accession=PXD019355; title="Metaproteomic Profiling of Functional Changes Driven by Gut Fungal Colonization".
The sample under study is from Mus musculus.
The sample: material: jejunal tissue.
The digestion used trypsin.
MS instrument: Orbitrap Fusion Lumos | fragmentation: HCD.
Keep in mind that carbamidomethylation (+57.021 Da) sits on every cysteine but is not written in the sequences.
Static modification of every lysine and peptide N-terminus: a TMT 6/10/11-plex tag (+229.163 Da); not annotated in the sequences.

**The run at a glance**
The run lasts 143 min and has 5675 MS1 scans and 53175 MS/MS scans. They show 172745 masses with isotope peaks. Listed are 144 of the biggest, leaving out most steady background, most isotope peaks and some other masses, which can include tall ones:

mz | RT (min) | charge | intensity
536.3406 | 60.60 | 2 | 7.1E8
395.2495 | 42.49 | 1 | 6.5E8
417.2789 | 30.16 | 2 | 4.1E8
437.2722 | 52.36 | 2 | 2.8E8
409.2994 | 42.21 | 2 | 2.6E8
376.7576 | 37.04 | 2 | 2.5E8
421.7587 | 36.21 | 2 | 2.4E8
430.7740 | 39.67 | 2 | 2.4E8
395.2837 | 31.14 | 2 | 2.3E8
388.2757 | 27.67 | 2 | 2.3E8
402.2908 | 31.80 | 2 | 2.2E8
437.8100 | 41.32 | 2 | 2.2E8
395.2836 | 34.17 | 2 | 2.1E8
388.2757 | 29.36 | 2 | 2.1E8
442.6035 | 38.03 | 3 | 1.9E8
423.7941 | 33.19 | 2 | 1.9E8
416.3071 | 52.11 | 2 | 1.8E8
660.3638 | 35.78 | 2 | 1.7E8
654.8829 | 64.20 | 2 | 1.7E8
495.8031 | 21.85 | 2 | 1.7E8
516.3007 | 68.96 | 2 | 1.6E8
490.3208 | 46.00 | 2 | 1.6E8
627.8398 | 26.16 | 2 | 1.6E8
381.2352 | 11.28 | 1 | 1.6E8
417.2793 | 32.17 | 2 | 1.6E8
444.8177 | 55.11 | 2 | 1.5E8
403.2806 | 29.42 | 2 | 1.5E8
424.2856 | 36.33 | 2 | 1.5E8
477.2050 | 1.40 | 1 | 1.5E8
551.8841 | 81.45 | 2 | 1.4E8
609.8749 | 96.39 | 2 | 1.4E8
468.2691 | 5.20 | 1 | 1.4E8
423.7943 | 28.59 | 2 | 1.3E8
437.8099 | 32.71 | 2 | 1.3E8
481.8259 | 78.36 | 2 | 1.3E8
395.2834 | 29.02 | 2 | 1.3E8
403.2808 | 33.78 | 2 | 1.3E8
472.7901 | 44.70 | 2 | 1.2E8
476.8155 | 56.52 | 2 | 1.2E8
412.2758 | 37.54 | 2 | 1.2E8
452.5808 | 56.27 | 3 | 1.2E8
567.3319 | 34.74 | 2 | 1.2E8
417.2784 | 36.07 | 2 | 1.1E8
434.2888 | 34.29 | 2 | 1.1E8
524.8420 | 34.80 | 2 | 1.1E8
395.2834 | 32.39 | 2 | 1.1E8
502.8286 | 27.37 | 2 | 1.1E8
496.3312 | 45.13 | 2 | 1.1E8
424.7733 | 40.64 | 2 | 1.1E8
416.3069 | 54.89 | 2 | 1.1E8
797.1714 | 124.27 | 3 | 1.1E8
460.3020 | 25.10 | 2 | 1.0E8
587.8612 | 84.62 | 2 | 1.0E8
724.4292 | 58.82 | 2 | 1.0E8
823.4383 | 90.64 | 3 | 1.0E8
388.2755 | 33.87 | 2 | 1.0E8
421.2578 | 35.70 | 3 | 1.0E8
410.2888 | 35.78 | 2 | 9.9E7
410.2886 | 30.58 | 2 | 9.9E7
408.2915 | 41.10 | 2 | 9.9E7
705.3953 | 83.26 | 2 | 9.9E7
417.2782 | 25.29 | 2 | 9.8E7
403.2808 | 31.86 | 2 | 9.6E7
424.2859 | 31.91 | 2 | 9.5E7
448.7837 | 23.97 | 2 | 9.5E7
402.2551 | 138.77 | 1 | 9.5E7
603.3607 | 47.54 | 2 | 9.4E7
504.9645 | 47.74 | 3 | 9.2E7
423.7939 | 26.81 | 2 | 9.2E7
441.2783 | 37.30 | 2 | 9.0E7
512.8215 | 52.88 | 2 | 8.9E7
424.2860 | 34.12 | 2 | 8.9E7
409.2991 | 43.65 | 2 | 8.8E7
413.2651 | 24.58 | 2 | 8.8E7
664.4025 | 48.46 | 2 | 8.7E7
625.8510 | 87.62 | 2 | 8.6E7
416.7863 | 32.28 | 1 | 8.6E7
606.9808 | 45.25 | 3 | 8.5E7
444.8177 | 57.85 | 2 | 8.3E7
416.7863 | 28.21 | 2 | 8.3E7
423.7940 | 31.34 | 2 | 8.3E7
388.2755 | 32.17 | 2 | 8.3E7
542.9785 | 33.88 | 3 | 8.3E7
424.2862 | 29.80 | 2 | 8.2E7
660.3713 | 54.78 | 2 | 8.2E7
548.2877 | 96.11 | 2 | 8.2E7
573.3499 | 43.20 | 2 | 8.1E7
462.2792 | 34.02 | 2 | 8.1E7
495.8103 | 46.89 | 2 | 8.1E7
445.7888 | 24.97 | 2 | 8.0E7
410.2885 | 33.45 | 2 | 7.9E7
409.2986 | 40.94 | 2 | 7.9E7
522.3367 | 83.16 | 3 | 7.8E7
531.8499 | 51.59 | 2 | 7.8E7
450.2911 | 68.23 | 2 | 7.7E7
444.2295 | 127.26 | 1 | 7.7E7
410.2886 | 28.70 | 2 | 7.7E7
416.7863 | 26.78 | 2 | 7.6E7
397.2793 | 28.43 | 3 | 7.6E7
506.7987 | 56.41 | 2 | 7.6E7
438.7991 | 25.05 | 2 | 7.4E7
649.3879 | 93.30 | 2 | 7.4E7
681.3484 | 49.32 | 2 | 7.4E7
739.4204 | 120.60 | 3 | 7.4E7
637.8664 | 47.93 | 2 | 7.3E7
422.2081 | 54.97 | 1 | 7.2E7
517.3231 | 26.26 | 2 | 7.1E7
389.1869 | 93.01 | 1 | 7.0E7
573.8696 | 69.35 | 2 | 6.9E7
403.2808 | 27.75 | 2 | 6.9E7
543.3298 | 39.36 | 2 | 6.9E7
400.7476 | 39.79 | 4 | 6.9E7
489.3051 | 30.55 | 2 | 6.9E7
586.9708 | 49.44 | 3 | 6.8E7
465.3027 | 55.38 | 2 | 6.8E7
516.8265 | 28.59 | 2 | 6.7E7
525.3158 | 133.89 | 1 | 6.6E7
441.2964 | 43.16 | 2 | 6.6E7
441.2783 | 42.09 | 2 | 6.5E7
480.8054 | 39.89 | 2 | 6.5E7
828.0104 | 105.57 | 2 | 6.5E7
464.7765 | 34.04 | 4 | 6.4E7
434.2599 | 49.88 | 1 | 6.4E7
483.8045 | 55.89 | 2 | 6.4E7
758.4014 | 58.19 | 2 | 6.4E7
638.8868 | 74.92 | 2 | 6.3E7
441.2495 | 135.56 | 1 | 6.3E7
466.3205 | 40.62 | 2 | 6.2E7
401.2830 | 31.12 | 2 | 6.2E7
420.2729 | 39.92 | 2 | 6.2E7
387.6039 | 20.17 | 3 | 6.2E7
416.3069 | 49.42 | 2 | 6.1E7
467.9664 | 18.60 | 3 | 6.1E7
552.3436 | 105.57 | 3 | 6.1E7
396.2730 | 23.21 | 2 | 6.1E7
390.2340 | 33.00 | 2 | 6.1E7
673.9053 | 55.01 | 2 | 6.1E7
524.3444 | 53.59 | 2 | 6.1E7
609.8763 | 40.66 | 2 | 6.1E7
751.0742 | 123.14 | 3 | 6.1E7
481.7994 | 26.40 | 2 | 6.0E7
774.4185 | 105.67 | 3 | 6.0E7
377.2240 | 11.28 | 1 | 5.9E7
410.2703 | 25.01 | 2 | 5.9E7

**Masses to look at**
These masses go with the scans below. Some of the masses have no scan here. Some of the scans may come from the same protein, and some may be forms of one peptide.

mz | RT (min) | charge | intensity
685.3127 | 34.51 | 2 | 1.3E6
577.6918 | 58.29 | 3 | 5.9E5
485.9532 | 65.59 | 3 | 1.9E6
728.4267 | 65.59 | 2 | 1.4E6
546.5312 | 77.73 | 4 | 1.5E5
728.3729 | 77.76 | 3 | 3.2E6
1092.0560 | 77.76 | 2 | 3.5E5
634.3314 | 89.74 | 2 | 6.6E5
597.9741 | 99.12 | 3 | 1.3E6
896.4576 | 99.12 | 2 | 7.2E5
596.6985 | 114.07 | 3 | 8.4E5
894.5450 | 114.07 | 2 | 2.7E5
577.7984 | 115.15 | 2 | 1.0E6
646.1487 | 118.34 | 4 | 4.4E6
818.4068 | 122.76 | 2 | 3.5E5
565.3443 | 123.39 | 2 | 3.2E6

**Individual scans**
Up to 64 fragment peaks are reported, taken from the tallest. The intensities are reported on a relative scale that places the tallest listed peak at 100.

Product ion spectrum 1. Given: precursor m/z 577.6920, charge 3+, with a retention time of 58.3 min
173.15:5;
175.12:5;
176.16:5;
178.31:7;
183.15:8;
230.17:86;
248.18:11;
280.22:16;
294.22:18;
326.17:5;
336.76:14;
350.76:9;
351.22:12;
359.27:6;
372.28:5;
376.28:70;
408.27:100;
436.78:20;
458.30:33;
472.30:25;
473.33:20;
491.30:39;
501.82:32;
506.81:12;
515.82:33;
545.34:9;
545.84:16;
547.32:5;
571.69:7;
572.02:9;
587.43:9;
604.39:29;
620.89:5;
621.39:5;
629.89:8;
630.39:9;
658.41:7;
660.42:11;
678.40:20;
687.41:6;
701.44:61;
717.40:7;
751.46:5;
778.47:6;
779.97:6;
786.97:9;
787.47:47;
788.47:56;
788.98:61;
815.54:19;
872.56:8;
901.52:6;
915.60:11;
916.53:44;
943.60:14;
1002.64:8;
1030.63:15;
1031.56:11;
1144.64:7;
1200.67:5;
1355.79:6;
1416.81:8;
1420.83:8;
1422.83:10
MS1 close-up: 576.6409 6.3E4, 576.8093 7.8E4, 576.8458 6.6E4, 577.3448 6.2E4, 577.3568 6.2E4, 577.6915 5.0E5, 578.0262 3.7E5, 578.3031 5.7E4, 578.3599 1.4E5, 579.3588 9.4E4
Peaks accounted for:
* 376.28 = y1
* 491.30 = y2
* 604.39 = y3
* 701.44 = y4
* 351.22 = y4++
* 788.47 = y5
* 916.53 = y7
* 1031.56 = y8
* 1144.64 = y9
* 587.43 = b1
* 294.22 = b1++
* 350.76 = b2++
* 815.54 = b3
* 408.27 = b3++
* 872.56 = b4
* 436.78 = b4++
* 943.60 = b5
* 472.30 = b5++
* 1030.63 = b6
* 515.82 = b6++
* 620.89 = b8++
* 1355.79 = b9
* 678.40 = b9++
* 506.81 = b6-H2O++
* 915.60 = a5
* 1002.64 = a6
* 571.69 = precursor-H2O+++
* 326.17 = internal-PLD
* 230.17 = intact tag
* 572.02 = precursor-H2O+++ M+1
* 621.39 = b8++ M+1
Suggested sequence: KIDGASPLDK
Chance of being right: 0.99
Other possibilities: n/a

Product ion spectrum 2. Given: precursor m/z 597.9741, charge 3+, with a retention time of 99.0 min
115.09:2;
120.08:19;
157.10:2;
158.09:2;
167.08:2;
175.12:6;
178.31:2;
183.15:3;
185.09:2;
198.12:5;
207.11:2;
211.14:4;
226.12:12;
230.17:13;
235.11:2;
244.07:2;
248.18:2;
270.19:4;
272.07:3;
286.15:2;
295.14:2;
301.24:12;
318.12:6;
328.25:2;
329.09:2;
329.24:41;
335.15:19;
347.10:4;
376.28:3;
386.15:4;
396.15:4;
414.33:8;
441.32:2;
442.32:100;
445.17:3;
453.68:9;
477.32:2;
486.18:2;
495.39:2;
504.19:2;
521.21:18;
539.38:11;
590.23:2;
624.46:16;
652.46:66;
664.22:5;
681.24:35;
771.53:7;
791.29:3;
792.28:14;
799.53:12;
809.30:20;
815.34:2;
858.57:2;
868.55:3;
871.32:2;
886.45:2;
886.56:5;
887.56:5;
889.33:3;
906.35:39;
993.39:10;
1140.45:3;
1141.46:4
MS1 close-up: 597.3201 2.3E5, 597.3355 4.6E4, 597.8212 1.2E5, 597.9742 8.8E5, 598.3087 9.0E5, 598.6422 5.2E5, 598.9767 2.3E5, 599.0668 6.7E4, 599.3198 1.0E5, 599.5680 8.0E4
Peaks accounted for:
* 175.12 = y1
* 335.15 = y2
* 521.21 = y4
* 681.24 = y5
* 809.30 = y6
* 906.35 = y7
* 453.68 = y7++
* 993.39 = y8
* 1140.45 = y9
* 329.24 = b1
* 442.32 = b2
* 539.38 = b3
* 652.46 = b4
* 799.53 = b5
* 886.56 = b6
* 158.09 = y1-NH3
* 318.12 = y2-NH3
* 504.19 = y4-NH3
* 664.22 = y5-NH3
* 791.29 = y6-H2O
* 792.28 = y6-NH3
* 396.15 = y6-H2O++
* 889.33 = y7-NH3
* 445.17 = y7-NH3++
* 868.55 = b6-H2O
* 301.24 = a1
* 414.33 = a2
* 624.46 = a4
* 771.53 = a5
* 858.57 = a6
* 157.10 = internal-SP-CO
* 167.08 = internal-SP-H2O
* 183.15 = internal-IP-CO
* 185.09 = internal-SP
* 198.12 = internal-PQ-CO
* 207.11 = internal-FS-CO
* 211.14 = internal-IP
* 226.12 = internal-PQ
* 235.11 = internal-FS
* 329.09 = internal-CGE-H2O
* 347.10 = internal-CGE
* 386.15 = internal-PQC
* 120.08 = imm. F
* 230.17 = intact tag
* 887.56 = b6 M+1
Suggested sequence: VIPLFSPQCGECR
Chance of being right: 0.99
Other possibilities: n/a

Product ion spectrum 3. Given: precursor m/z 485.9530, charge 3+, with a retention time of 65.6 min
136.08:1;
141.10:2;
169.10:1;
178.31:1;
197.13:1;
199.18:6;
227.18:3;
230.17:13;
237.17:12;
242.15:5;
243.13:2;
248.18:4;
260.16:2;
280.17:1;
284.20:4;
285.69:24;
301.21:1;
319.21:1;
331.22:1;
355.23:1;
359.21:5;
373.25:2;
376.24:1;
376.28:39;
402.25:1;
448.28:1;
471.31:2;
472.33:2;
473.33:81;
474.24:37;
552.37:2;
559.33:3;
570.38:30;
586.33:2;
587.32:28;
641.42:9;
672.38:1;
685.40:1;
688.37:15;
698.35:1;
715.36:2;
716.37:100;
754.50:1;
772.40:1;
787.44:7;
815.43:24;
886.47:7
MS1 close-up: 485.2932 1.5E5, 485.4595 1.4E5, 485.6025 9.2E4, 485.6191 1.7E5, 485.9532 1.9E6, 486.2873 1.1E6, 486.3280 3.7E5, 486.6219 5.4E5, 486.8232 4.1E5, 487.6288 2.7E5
Peaks accounted for:
* 376.28 = y1
* 473.33 = y2
* 237.17 = y2++
* 570.38 = y3
* 285.69 = y3++
* 641.42 = y4
* 359.21 = b1
* 474.24 = b2
* 587.32 = b3
* 716.37 = b4
* 815.43 = b5
* 886.47 = b6
* 552.37 = y3-H2O
* 698.35 = b4-H2O
* 331.22 = a1
* 559.33 = a3
* 688.37 = a4
* 787.44 = a5
* 141.10 = internal-AP-CO
* 169.10 = internal-AP
* 243.13 = internal-IE
* 230.17 = intact tag
Suggested sequence: EDIEVAPPK
Chance of being right: 0.99
Other possibilities: n/a

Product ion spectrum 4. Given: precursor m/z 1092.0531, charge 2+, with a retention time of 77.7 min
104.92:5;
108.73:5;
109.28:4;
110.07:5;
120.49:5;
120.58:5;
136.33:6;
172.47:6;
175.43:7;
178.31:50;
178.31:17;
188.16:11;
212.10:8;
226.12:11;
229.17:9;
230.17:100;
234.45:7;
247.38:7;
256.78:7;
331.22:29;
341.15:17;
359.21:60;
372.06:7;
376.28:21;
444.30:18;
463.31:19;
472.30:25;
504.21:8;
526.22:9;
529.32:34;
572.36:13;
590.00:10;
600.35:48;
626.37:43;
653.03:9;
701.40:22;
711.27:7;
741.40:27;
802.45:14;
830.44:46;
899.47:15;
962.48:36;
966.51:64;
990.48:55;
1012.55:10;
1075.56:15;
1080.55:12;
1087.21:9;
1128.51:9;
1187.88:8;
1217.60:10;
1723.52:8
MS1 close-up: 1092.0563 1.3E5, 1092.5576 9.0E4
Peaks accounted for:
* 376.28 = y1
* 463.31 = y2
* 626.37 = y3
* 741.40 = y4
* 966.51 = y6
* 1080.55 = y7
* 359.21 = b1
* 472.30 = b2
* 529.32 = b3
* 600.35 = b4
* 701.40 = b5
* 830.44 = b6
* 990.48 = b7
* 1217.60 = b9
* 331.22 = a1
* 444.30 = a2
* 572.36 = a4
* 802.45 = a6
* 962.48 = a7
* 212.10 = internal-NP
* 226.12 = internal-PQ
* 341.15 = internal-PQD
* 504.21 = internal-PQDY
* 230.17 = intact tag
Suggested sequence: ELGATECINPQDYSK
Chance of being right: 0.99
Other possibilities: n/a

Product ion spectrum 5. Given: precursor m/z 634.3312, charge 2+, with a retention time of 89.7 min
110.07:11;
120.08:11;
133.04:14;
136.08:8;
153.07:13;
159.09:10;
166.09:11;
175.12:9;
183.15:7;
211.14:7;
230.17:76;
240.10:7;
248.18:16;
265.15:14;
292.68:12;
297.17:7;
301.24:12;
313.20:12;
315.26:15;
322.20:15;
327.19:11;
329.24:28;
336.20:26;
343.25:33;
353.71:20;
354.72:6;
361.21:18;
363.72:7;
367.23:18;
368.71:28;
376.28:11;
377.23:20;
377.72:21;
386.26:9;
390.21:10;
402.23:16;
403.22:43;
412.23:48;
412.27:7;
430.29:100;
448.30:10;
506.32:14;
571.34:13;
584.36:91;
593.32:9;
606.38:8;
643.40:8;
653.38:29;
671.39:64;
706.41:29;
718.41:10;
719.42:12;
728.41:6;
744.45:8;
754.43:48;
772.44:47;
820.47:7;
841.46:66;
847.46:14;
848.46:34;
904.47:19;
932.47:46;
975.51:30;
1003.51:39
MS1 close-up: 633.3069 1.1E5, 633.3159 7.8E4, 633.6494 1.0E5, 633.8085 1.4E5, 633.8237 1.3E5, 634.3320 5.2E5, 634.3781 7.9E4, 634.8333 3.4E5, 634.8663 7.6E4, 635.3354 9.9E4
Peaks accounted for:
* 166.09 = y1
* 265.15 = y2
* 329.24 = b1
* 430.29 = b2
* 584.36 = b4
* 671.39 = b5
* 772.44 = b6
* 932.47 = b7
* 1003.51 = b8
* 412.27 = b2-H2O
* 653.38 = b5-H2O
* 754.43 = b6-H2O
* 301.24 = a1
* 643.40 = a5
* 744.45 = a6
* 904.47 = a7
* 975.51 = a8
* 120.08 = imm. F
* 133.04 = imm. C(cam)
* 230.17 = intact tag
Suggested sequence: VTPGSTCAVF
Chance of being right: 0.99
Other possibilities: n/a

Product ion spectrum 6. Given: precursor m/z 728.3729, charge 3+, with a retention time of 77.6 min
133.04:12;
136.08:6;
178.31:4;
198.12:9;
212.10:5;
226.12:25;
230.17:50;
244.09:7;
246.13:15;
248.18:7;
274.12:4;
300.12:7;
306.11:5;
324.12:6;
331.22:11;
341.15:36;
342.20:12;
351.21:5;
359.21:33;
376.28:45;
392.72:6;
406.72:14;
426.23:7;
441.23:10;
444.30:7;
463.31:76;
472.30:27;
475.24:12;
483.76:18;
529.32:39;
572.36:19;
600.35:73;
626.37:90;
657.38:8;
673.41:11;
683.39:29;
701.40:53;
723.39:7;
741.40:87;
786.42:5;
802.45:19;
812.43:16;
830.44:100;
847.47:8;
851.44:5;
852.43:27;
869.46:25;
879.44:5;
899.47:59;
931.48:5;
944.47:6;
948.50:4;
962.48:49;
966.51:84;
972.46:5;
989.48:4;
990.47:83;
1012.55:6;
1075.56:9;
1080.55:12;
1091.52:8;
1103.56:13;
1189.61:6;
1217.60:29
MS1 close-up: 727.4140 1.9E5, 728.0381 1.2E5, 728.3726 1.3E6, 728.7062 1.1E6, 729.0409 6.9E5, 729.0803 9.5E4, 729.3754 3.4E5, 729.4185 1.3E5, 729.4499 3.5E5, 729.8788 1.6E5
The same neutral mass as scan 4, in a different charge state and at about the same time. The peaks in common include that scan's b7, b9, y1, y2, y3, y4, y6 and y7.
Peaks accounted for:
* 376.28 = y1
* 463.31 = y2
* 626.37 = y3
* 741.40 = y4
* 869.46 = y5
* 966.51 = y6
* 483.76 = y6++
* 1080.55 = y7
* 359.21 = b1
* 472.30 = b2
* 529.32 = b3
* 600.35 = b4
* 701.40 = b5
* 830.44 = b6
* 990.47 = b7
* 1103.56 = b8
* 1217.60 = b9
* 723.39 = y4-H2O
* 851.44 = y5-H2O
* 852.43 = y5-NH3
* 426.23 = y5-H2O++
* 948.50 = y6-H2O
* 475.24 = y6-NH3++
* 683.39 = b5-H2O
* 812.43 = b6-H2O
* 972.46 = b7-H2O
* 331.22 = a1
* 444.30 = a2
* 572.36 = a4
* 673.41 = a5
* 802.45 = a6
* 962.48 = a7
* 1075.56 = a8
* 1189.61 = a9
* 198.12 = internal-PQ-CO
* 212.10 = internal-NP
* 226.12 = internal-PQ
* 244.09 = internal-QD
* 246.13 = internal-CI-CO
* 274.12 = internal-CI
* 341.15 = internal-PQD
* 133.04 = imm. C(cam)
* 136.08 = imm. Y
* 230.17 = intact tag
Suggested sequence: ELGATECINPQDYSK
Chance of being right: 0.99
Other possibilities: n/a

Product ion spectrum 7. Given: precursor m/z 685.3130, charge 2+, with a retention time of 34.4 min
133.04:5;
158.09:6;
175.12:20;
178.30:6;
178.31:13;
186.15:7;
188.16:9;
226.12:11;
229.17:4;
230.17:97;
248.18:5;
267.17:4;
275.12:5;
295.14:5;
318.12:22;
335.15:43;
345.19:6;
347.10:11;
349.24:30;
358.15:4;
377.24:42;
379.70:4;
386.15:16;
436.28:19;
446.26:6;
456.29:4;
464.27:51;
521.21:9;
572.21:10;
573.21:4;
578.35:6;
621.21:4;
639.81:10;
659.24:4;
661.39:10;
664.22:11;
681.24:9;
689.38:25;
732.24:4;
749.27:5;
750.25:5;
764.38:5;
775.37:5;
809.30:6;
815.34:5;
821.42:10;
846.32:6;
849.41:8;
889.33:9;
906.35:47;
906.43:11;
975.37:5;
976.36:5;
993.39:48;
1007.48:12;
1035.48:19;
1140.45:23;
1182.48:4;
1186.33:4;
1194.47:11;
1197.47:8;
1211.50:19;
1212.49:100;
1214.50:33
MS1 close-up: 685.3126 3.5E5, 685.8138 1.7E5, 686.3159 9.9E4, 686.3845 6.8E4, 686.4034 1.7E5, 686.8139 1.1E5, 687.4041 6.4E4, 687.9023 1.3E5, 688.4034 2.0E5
Compared with scan 2, the neutral mass is about 422.29 Da lighter. Recurring here: that scan's y1, y2, y4, y5, y6, y7 and y8. Shifted by that mass: that scan's b5 to 377.24 (b1 here), b6 to 464.27 (b2 here).
Peaks accounted for:
* 175.12 = y1
* 335.15 = y2
* 521.21 = y4
* 681.24 = y5
* 809.30 = y6
* 906.35 = y7
* 993.39 = y8
* 377.24 = b1
* 464.27 = b2
* 689.38 = b4
* 849.41 = b5
* 906.43 = b6
* 1035.48 = b7
* 158.09 = y1-NH3
* 318.12 = y2-NH3
* 664.22 = y5-NH3
* 889.33 = y7-NH3
* 975.37 = y8-H2O
* 976.36 = y8-NH3
* 446.26 = b2-H2O
* 349.24 = a1
* 436.28 = a2
* 661.39 = a4
* 821.42 = a5
* 1007.48 = a7
* 226.12 = internal-PQ
* 347.10 = internal-CGE
* 386.15 = internal-PQC
* 572.21 = internal-PQCGE
* 732.24 = internal-PQCGEC
* 133.04 = imm. C(cam)
* 230.17 = intact tag
Suggested sequence: FSPQCGECR
Chance of being right: 0.99
Other possibilities: n/a

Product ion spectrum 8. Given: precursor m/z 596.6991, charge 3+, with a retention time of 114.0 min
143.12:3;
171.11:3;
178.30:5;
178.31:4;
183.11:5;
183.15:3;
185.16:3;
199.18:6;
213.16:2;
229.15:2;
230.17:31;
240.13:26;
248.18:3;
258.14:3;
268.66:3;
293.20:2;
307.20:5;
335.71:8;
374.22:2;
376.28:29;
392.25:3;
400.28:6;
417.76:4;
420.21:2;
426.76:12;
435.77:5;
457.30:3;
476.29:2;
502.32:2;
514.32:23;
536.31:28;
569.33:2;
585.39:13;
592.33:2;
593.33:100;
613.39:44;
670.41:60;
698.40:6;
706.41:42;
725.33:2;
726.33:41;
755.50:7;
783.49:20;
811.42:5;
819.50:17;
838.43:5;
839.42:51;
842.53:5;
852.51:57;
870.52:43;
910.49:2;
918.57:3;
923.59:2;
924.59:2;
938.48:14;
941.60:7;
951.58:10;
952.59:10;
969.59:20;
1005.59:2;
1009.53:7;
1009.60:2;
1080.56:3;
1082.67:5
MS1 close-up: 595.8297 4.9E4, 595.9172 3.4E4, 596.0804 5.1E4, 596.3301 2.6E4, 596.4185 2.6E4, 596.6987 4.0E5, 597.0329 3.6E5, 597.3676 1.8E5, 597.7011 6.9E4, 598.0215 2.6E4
Peaks accounted for:
* 376.28 = y1
* 536.31 = y2
* 268.66 = y2++
* 593.33 = y3
* 706.41 = y4
* 819.50 = y5
* 918.57 = y6
* 1005.59 = y7
* 400.28 = b2
* 457.30 = b3
* 514.32 = b4
* 613.39 = b5
* 670.41 = b6
* 783.49 = b7
* 870.52 = b8
* 969.59 = b9
* 1082.67 = b10
* 852.51 = b8-H2O
* 951.58 = b9-H2O
* 585.39 = a5
* 755.50 = a7
* 842.53 = a8
* 941.60 = a9
* 143.12 = internal-LG-CO
* 171.11 = internal-LG
* 185.16 = internal-VI-CO
* 213.16 = internal-VI
* 240.13 = internal-GLS-H2O
* 258.14 = internal-GLS
* 230.17 = intact tag
* 952.59 = b9-H2O M+1
Suggested sequence: GLGGVGLSVIIGCK
Chance of being right: 0.99
Other possibilities: n/a

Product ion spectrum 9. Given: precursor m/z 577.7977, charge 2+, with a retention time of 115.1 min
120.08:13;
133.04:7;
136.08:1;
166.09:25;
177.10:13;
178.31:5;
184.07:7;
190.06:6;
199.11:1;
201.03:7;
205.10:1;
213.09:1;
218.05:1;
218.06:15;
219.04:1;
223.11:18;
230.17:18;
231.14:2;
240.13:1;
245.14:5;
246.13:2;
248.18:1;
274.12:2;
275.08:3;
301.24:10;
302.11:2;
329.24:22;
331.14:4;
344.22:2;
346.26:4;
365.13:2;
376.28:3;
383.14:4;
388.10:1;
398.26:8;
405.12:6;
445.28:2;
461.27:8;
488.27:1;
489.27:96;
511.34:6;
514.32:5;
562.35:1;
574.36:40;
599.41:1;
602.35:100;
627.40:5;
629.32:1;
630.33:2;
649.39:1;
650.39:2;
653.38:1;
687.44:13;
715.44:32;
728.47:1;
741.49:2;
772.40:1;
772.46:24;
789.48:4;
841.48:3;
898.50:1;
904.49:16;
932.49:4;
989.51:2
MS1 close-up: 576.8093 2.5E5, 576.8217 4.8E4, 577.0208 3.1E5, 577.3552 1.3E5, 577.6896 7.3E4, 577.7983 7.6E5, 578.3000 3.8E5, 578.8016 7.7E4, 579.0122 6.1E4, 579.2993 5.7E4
Peaks accounted for:
* 166.09 = y1
* 223.11 = y2
* 383.14 = y3
* 329.24 = b1
* 489.27 = b2
* 602.35 = b3
* 715.44 = b4
* 772.46 = b5
* 932.49 = b6
* 989.51 = b7
* 205.10 = y2-H2O
* 365.13 = y3-H2O
* 301.24 = a1
* 461.27 = a2
* 574.36 = a3
* 687.44 = a4
* 904.49 = a6
* 190.06 = internal-GC-CO
* 218.06 = internal-GC
* 246.13 = internal-CL-CO
* 274.12 = internal-CL
* 275.08 = internal-GCG
* 120.08 = imm. F
* 133.04 = imm. C(cam)
* 230.17 = intact tag
Suggested sequence: VCLIGCGF
Chance of being right: 0.99
Other possibilities: n/a

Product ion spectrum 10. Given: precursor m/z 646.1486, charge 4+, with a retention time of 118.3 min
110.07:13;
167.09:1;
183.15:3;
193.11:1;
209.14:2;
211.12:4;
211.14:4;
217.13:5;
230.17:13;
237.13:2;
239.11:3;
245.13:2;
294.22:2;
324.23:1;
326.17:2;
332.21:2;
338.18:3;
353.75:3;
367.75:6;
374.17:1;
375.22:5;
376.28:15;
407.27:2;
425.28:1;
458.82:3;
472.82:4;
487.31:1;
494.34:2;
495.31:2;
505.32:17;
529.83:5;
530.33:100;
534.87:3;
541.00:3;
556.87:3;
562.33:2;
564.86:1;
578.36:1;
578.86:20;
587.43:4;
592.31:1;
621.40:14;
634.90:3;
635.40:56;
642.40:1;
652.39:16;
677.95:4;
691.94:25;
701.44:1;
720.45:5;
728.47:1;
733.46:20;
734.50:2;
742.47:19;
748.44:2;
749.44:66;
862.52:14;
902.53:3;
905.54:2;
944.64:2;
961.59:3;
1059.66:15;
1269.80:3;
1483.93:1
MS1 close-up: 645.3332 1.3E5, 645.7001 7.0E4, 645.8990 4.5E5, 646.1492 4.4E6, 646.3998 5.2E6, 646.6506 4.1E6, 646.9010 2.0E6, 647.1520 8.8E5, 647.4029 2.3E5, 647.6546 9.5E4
Peaks accounted for:
* 376.28 = y1
* 505.32 = y2
* 652.39 = y3
* 749.44 = y4
* 375.22 = y4++
* 862.52 = y5
* 961.59 = y6
* 587.43 = b1
* 294.22 = b1++
* 734.50 = b2
* 367.75 = b2++
* 944.64 = b4
* 472.82 = b4++
* 1059.66 = b5
* 530.33 = b5++
* 578.86 = b6++
* 1269.80 = b7
* 635.40 = b7++
* 691.94 = b8++
* 1483.93 = b9
* 742.47 = b9++
* 541.00 = b10+++
* 487.31 = y2-H2O
* 733.46 = b9-H2O++
* 183.15 = internal-PL-CO
* 209.14 = internal-HV-CO
* 211.12 = internal-TH-CO
* 211.14 = internal-PL
* 217.13 = internal-FP-CO
* 237.13 = internal-HV
* 239.11 = internal-TH
* 245.13 = internal-FP
* 324.23 = internal-PLI
* 326.17 = internal-PLD
* 338.18 = internal-THV
* 374.17 = internal-PFE
* 425.28 = internal-PLIT
* 562.33 = internal-PLITH
* 110.07 = imm. H
* 230.17 = intact tag
Suggested sequence: KFPLDPLITHVLPFEK
Chance of being right: 0.99
Other possibilities: n/a

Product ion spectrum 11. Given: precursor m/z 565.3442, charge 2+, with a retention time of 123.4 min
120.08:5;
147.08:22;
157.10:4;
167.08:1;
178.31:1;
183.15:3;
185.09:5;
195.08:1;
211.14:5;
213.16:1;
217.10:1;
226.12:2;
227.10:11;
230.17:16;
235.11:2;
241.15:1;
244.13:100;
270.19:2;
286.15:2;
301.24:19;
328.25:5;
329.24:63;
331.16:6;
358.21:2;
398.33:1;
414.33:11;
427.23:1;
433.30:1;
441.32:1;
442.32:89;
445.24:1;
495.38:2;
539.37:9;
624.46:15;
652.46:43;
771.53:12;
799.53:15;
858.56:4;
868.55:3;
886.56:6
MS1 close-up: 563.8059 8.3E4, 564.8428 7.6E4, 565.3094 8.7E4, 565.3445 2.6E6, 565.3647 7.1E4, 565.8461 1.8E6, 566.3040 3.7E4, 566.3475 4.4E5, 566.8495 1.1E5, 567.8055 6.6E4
Compared with scan 2, this peptide measures about 662.23 Da lighter. The peaks in common include scan 2's b1, b2, b3, b4, b5 and b6. Moved by the same mass: that scan's y6 to 147.08 (y1 here), y7 to 244.13 (y2 here), y8 to 331.16 (y3 here).
Peaks accounted for:
* 147.08 = y1
* 244.13 = y2
* 331.16 = y3
* 329.24 = b1
* 442.32 = b2
* 539.37 = b3
* 652.46 = b4
* 799.53 = b5
* 886.56 = b6
* 226.12 = y2-H2O
* 227.10 = y2-NH3
* 868.55 = b6-H2O
* 301.24 = a1
* 414.33 = a2
* 624.46 = a4
* 771.53 = a5
* 858.56 = a6
* 157.10 = internal-SP-CO
* 167.08 = internal-SP-H2O
* 183.15 = internal-IP-CO
* 185.09 = internal-SP
* 211.14 = internal-IP
* 217.10 = internal-FS-H2O
* 235.11 = internal-FS
* 358.21 = internal-PLF
* 445.24 = internal-PLFS
* 120.08 = imm. F
* 230.17 = intact tag
Suggested sequence: VIPLFSPQ
Chance of being right: 0.99
Other possibilities: n/a

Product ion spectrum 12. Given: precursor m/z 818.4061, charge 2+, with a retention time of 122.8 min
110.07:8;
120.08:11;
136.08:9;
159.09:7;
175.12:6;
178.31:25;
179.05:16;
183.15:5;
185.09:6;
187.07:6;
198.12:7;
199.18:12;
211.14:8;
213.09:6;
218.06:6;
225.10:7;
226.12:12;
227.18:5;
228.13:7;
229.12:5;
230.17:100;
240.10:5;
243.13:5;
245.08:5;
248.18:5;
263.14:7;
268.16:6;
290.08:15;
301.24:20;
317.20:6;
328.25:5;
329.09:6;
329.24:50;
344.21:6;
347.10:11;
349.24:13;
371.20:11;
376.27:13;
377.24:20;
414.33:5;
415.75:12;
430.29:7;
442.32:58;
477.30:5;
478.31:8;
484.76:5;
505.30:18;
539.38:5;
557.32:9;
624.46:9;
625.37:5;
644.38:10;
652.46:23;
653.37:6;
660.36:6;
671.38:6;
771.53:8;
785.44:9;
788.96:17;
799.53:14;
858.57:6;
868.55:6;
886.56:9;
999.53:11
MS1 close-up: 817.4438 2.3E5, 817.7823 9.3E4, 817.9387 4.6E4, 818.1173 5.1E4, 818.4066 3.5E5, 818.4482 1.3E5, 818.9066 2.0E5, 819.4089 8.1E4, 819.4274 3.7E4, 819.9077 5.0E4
Relative to scan 2, the neutral mass is about 156.10 Da lighter. The peaks in common include that scan's b1, b2, b3, b4, b5 and b6. Moved by the same mass: scan 2's y2 to 179.05 (y1 here).
Peaks accounted for:
* 179.05 = y1
* 329.24 = b1
* 442.32 = b2
* 539.38 = b3
* 652.46 = b4
* 799.53 = b5
* 886.56 = b6
* 290.08 = y2-H2O
* 347.10 = y3-H2O
* 868.55 = b6-H2O
* 301.24 = a1
* 414.33 = a2
* 624.46 = a4
* 771.53 = a5
* 858.57 = a6
* 120.08 = imm. F
* 230.17 = intact tag
Suggested sequence: VIPLFSPQCGEC
Chance of being right: 0.99
Other possibilities: n/a

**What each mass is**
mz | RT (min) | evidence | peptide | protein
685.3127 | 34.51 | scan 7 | FSPQCGECR | Adh1
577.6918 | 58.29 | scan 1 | KIDGASPLDK | Adh1
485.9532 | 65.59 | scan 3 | EDIEVAPPK | Adh1
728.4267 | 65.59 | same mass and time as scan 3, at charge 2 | EDIEVAPPK | Adh1
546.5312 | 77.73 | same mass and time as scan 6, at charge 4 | ELGATECINPQDYSK | Adh1
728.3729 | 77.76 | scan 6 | ELGATECINPQDYSK | Adh1
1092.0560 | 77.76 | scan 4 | ELGATECINPQDYSK | Adh1
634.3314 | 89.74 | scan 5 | VTPGSTCAVF | Adh1
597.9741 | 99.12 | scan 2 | VIPLFSPQCGECR | Adh1
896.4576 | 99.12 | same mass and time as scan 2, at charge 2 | VIPLFSPQCGECR | Adh1
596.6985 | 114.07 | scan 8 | GLGGVGLSVIIGCK | Adh1
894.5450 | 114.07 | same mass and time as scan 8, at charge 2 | GLGGVGLSVIIGCK | Adh1
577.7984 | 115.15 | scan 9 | VCLIGCGF | Adh1 (or a close relative)
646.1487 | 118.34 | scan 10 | KFPLDPLITHVLPFEK | Adh1
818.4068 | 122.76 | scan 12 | VIPLFSPQCGEC | Adh1
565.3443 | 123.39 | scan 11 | VIPLFSPQ | Adh1

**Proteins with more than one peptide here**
- Scans 1, 2, 3, 4, 5, 6, 7, 8, 9, 10, 11 and 12: 11 peptides of Alcohol dehydrogenase 1 (Adh1, P00329). These scans cover residues 25-33, 90-102, 160-177, 190-213, 235-249 and 340-355 of its 375 residues. 1 of the peptides could also come from a close relative.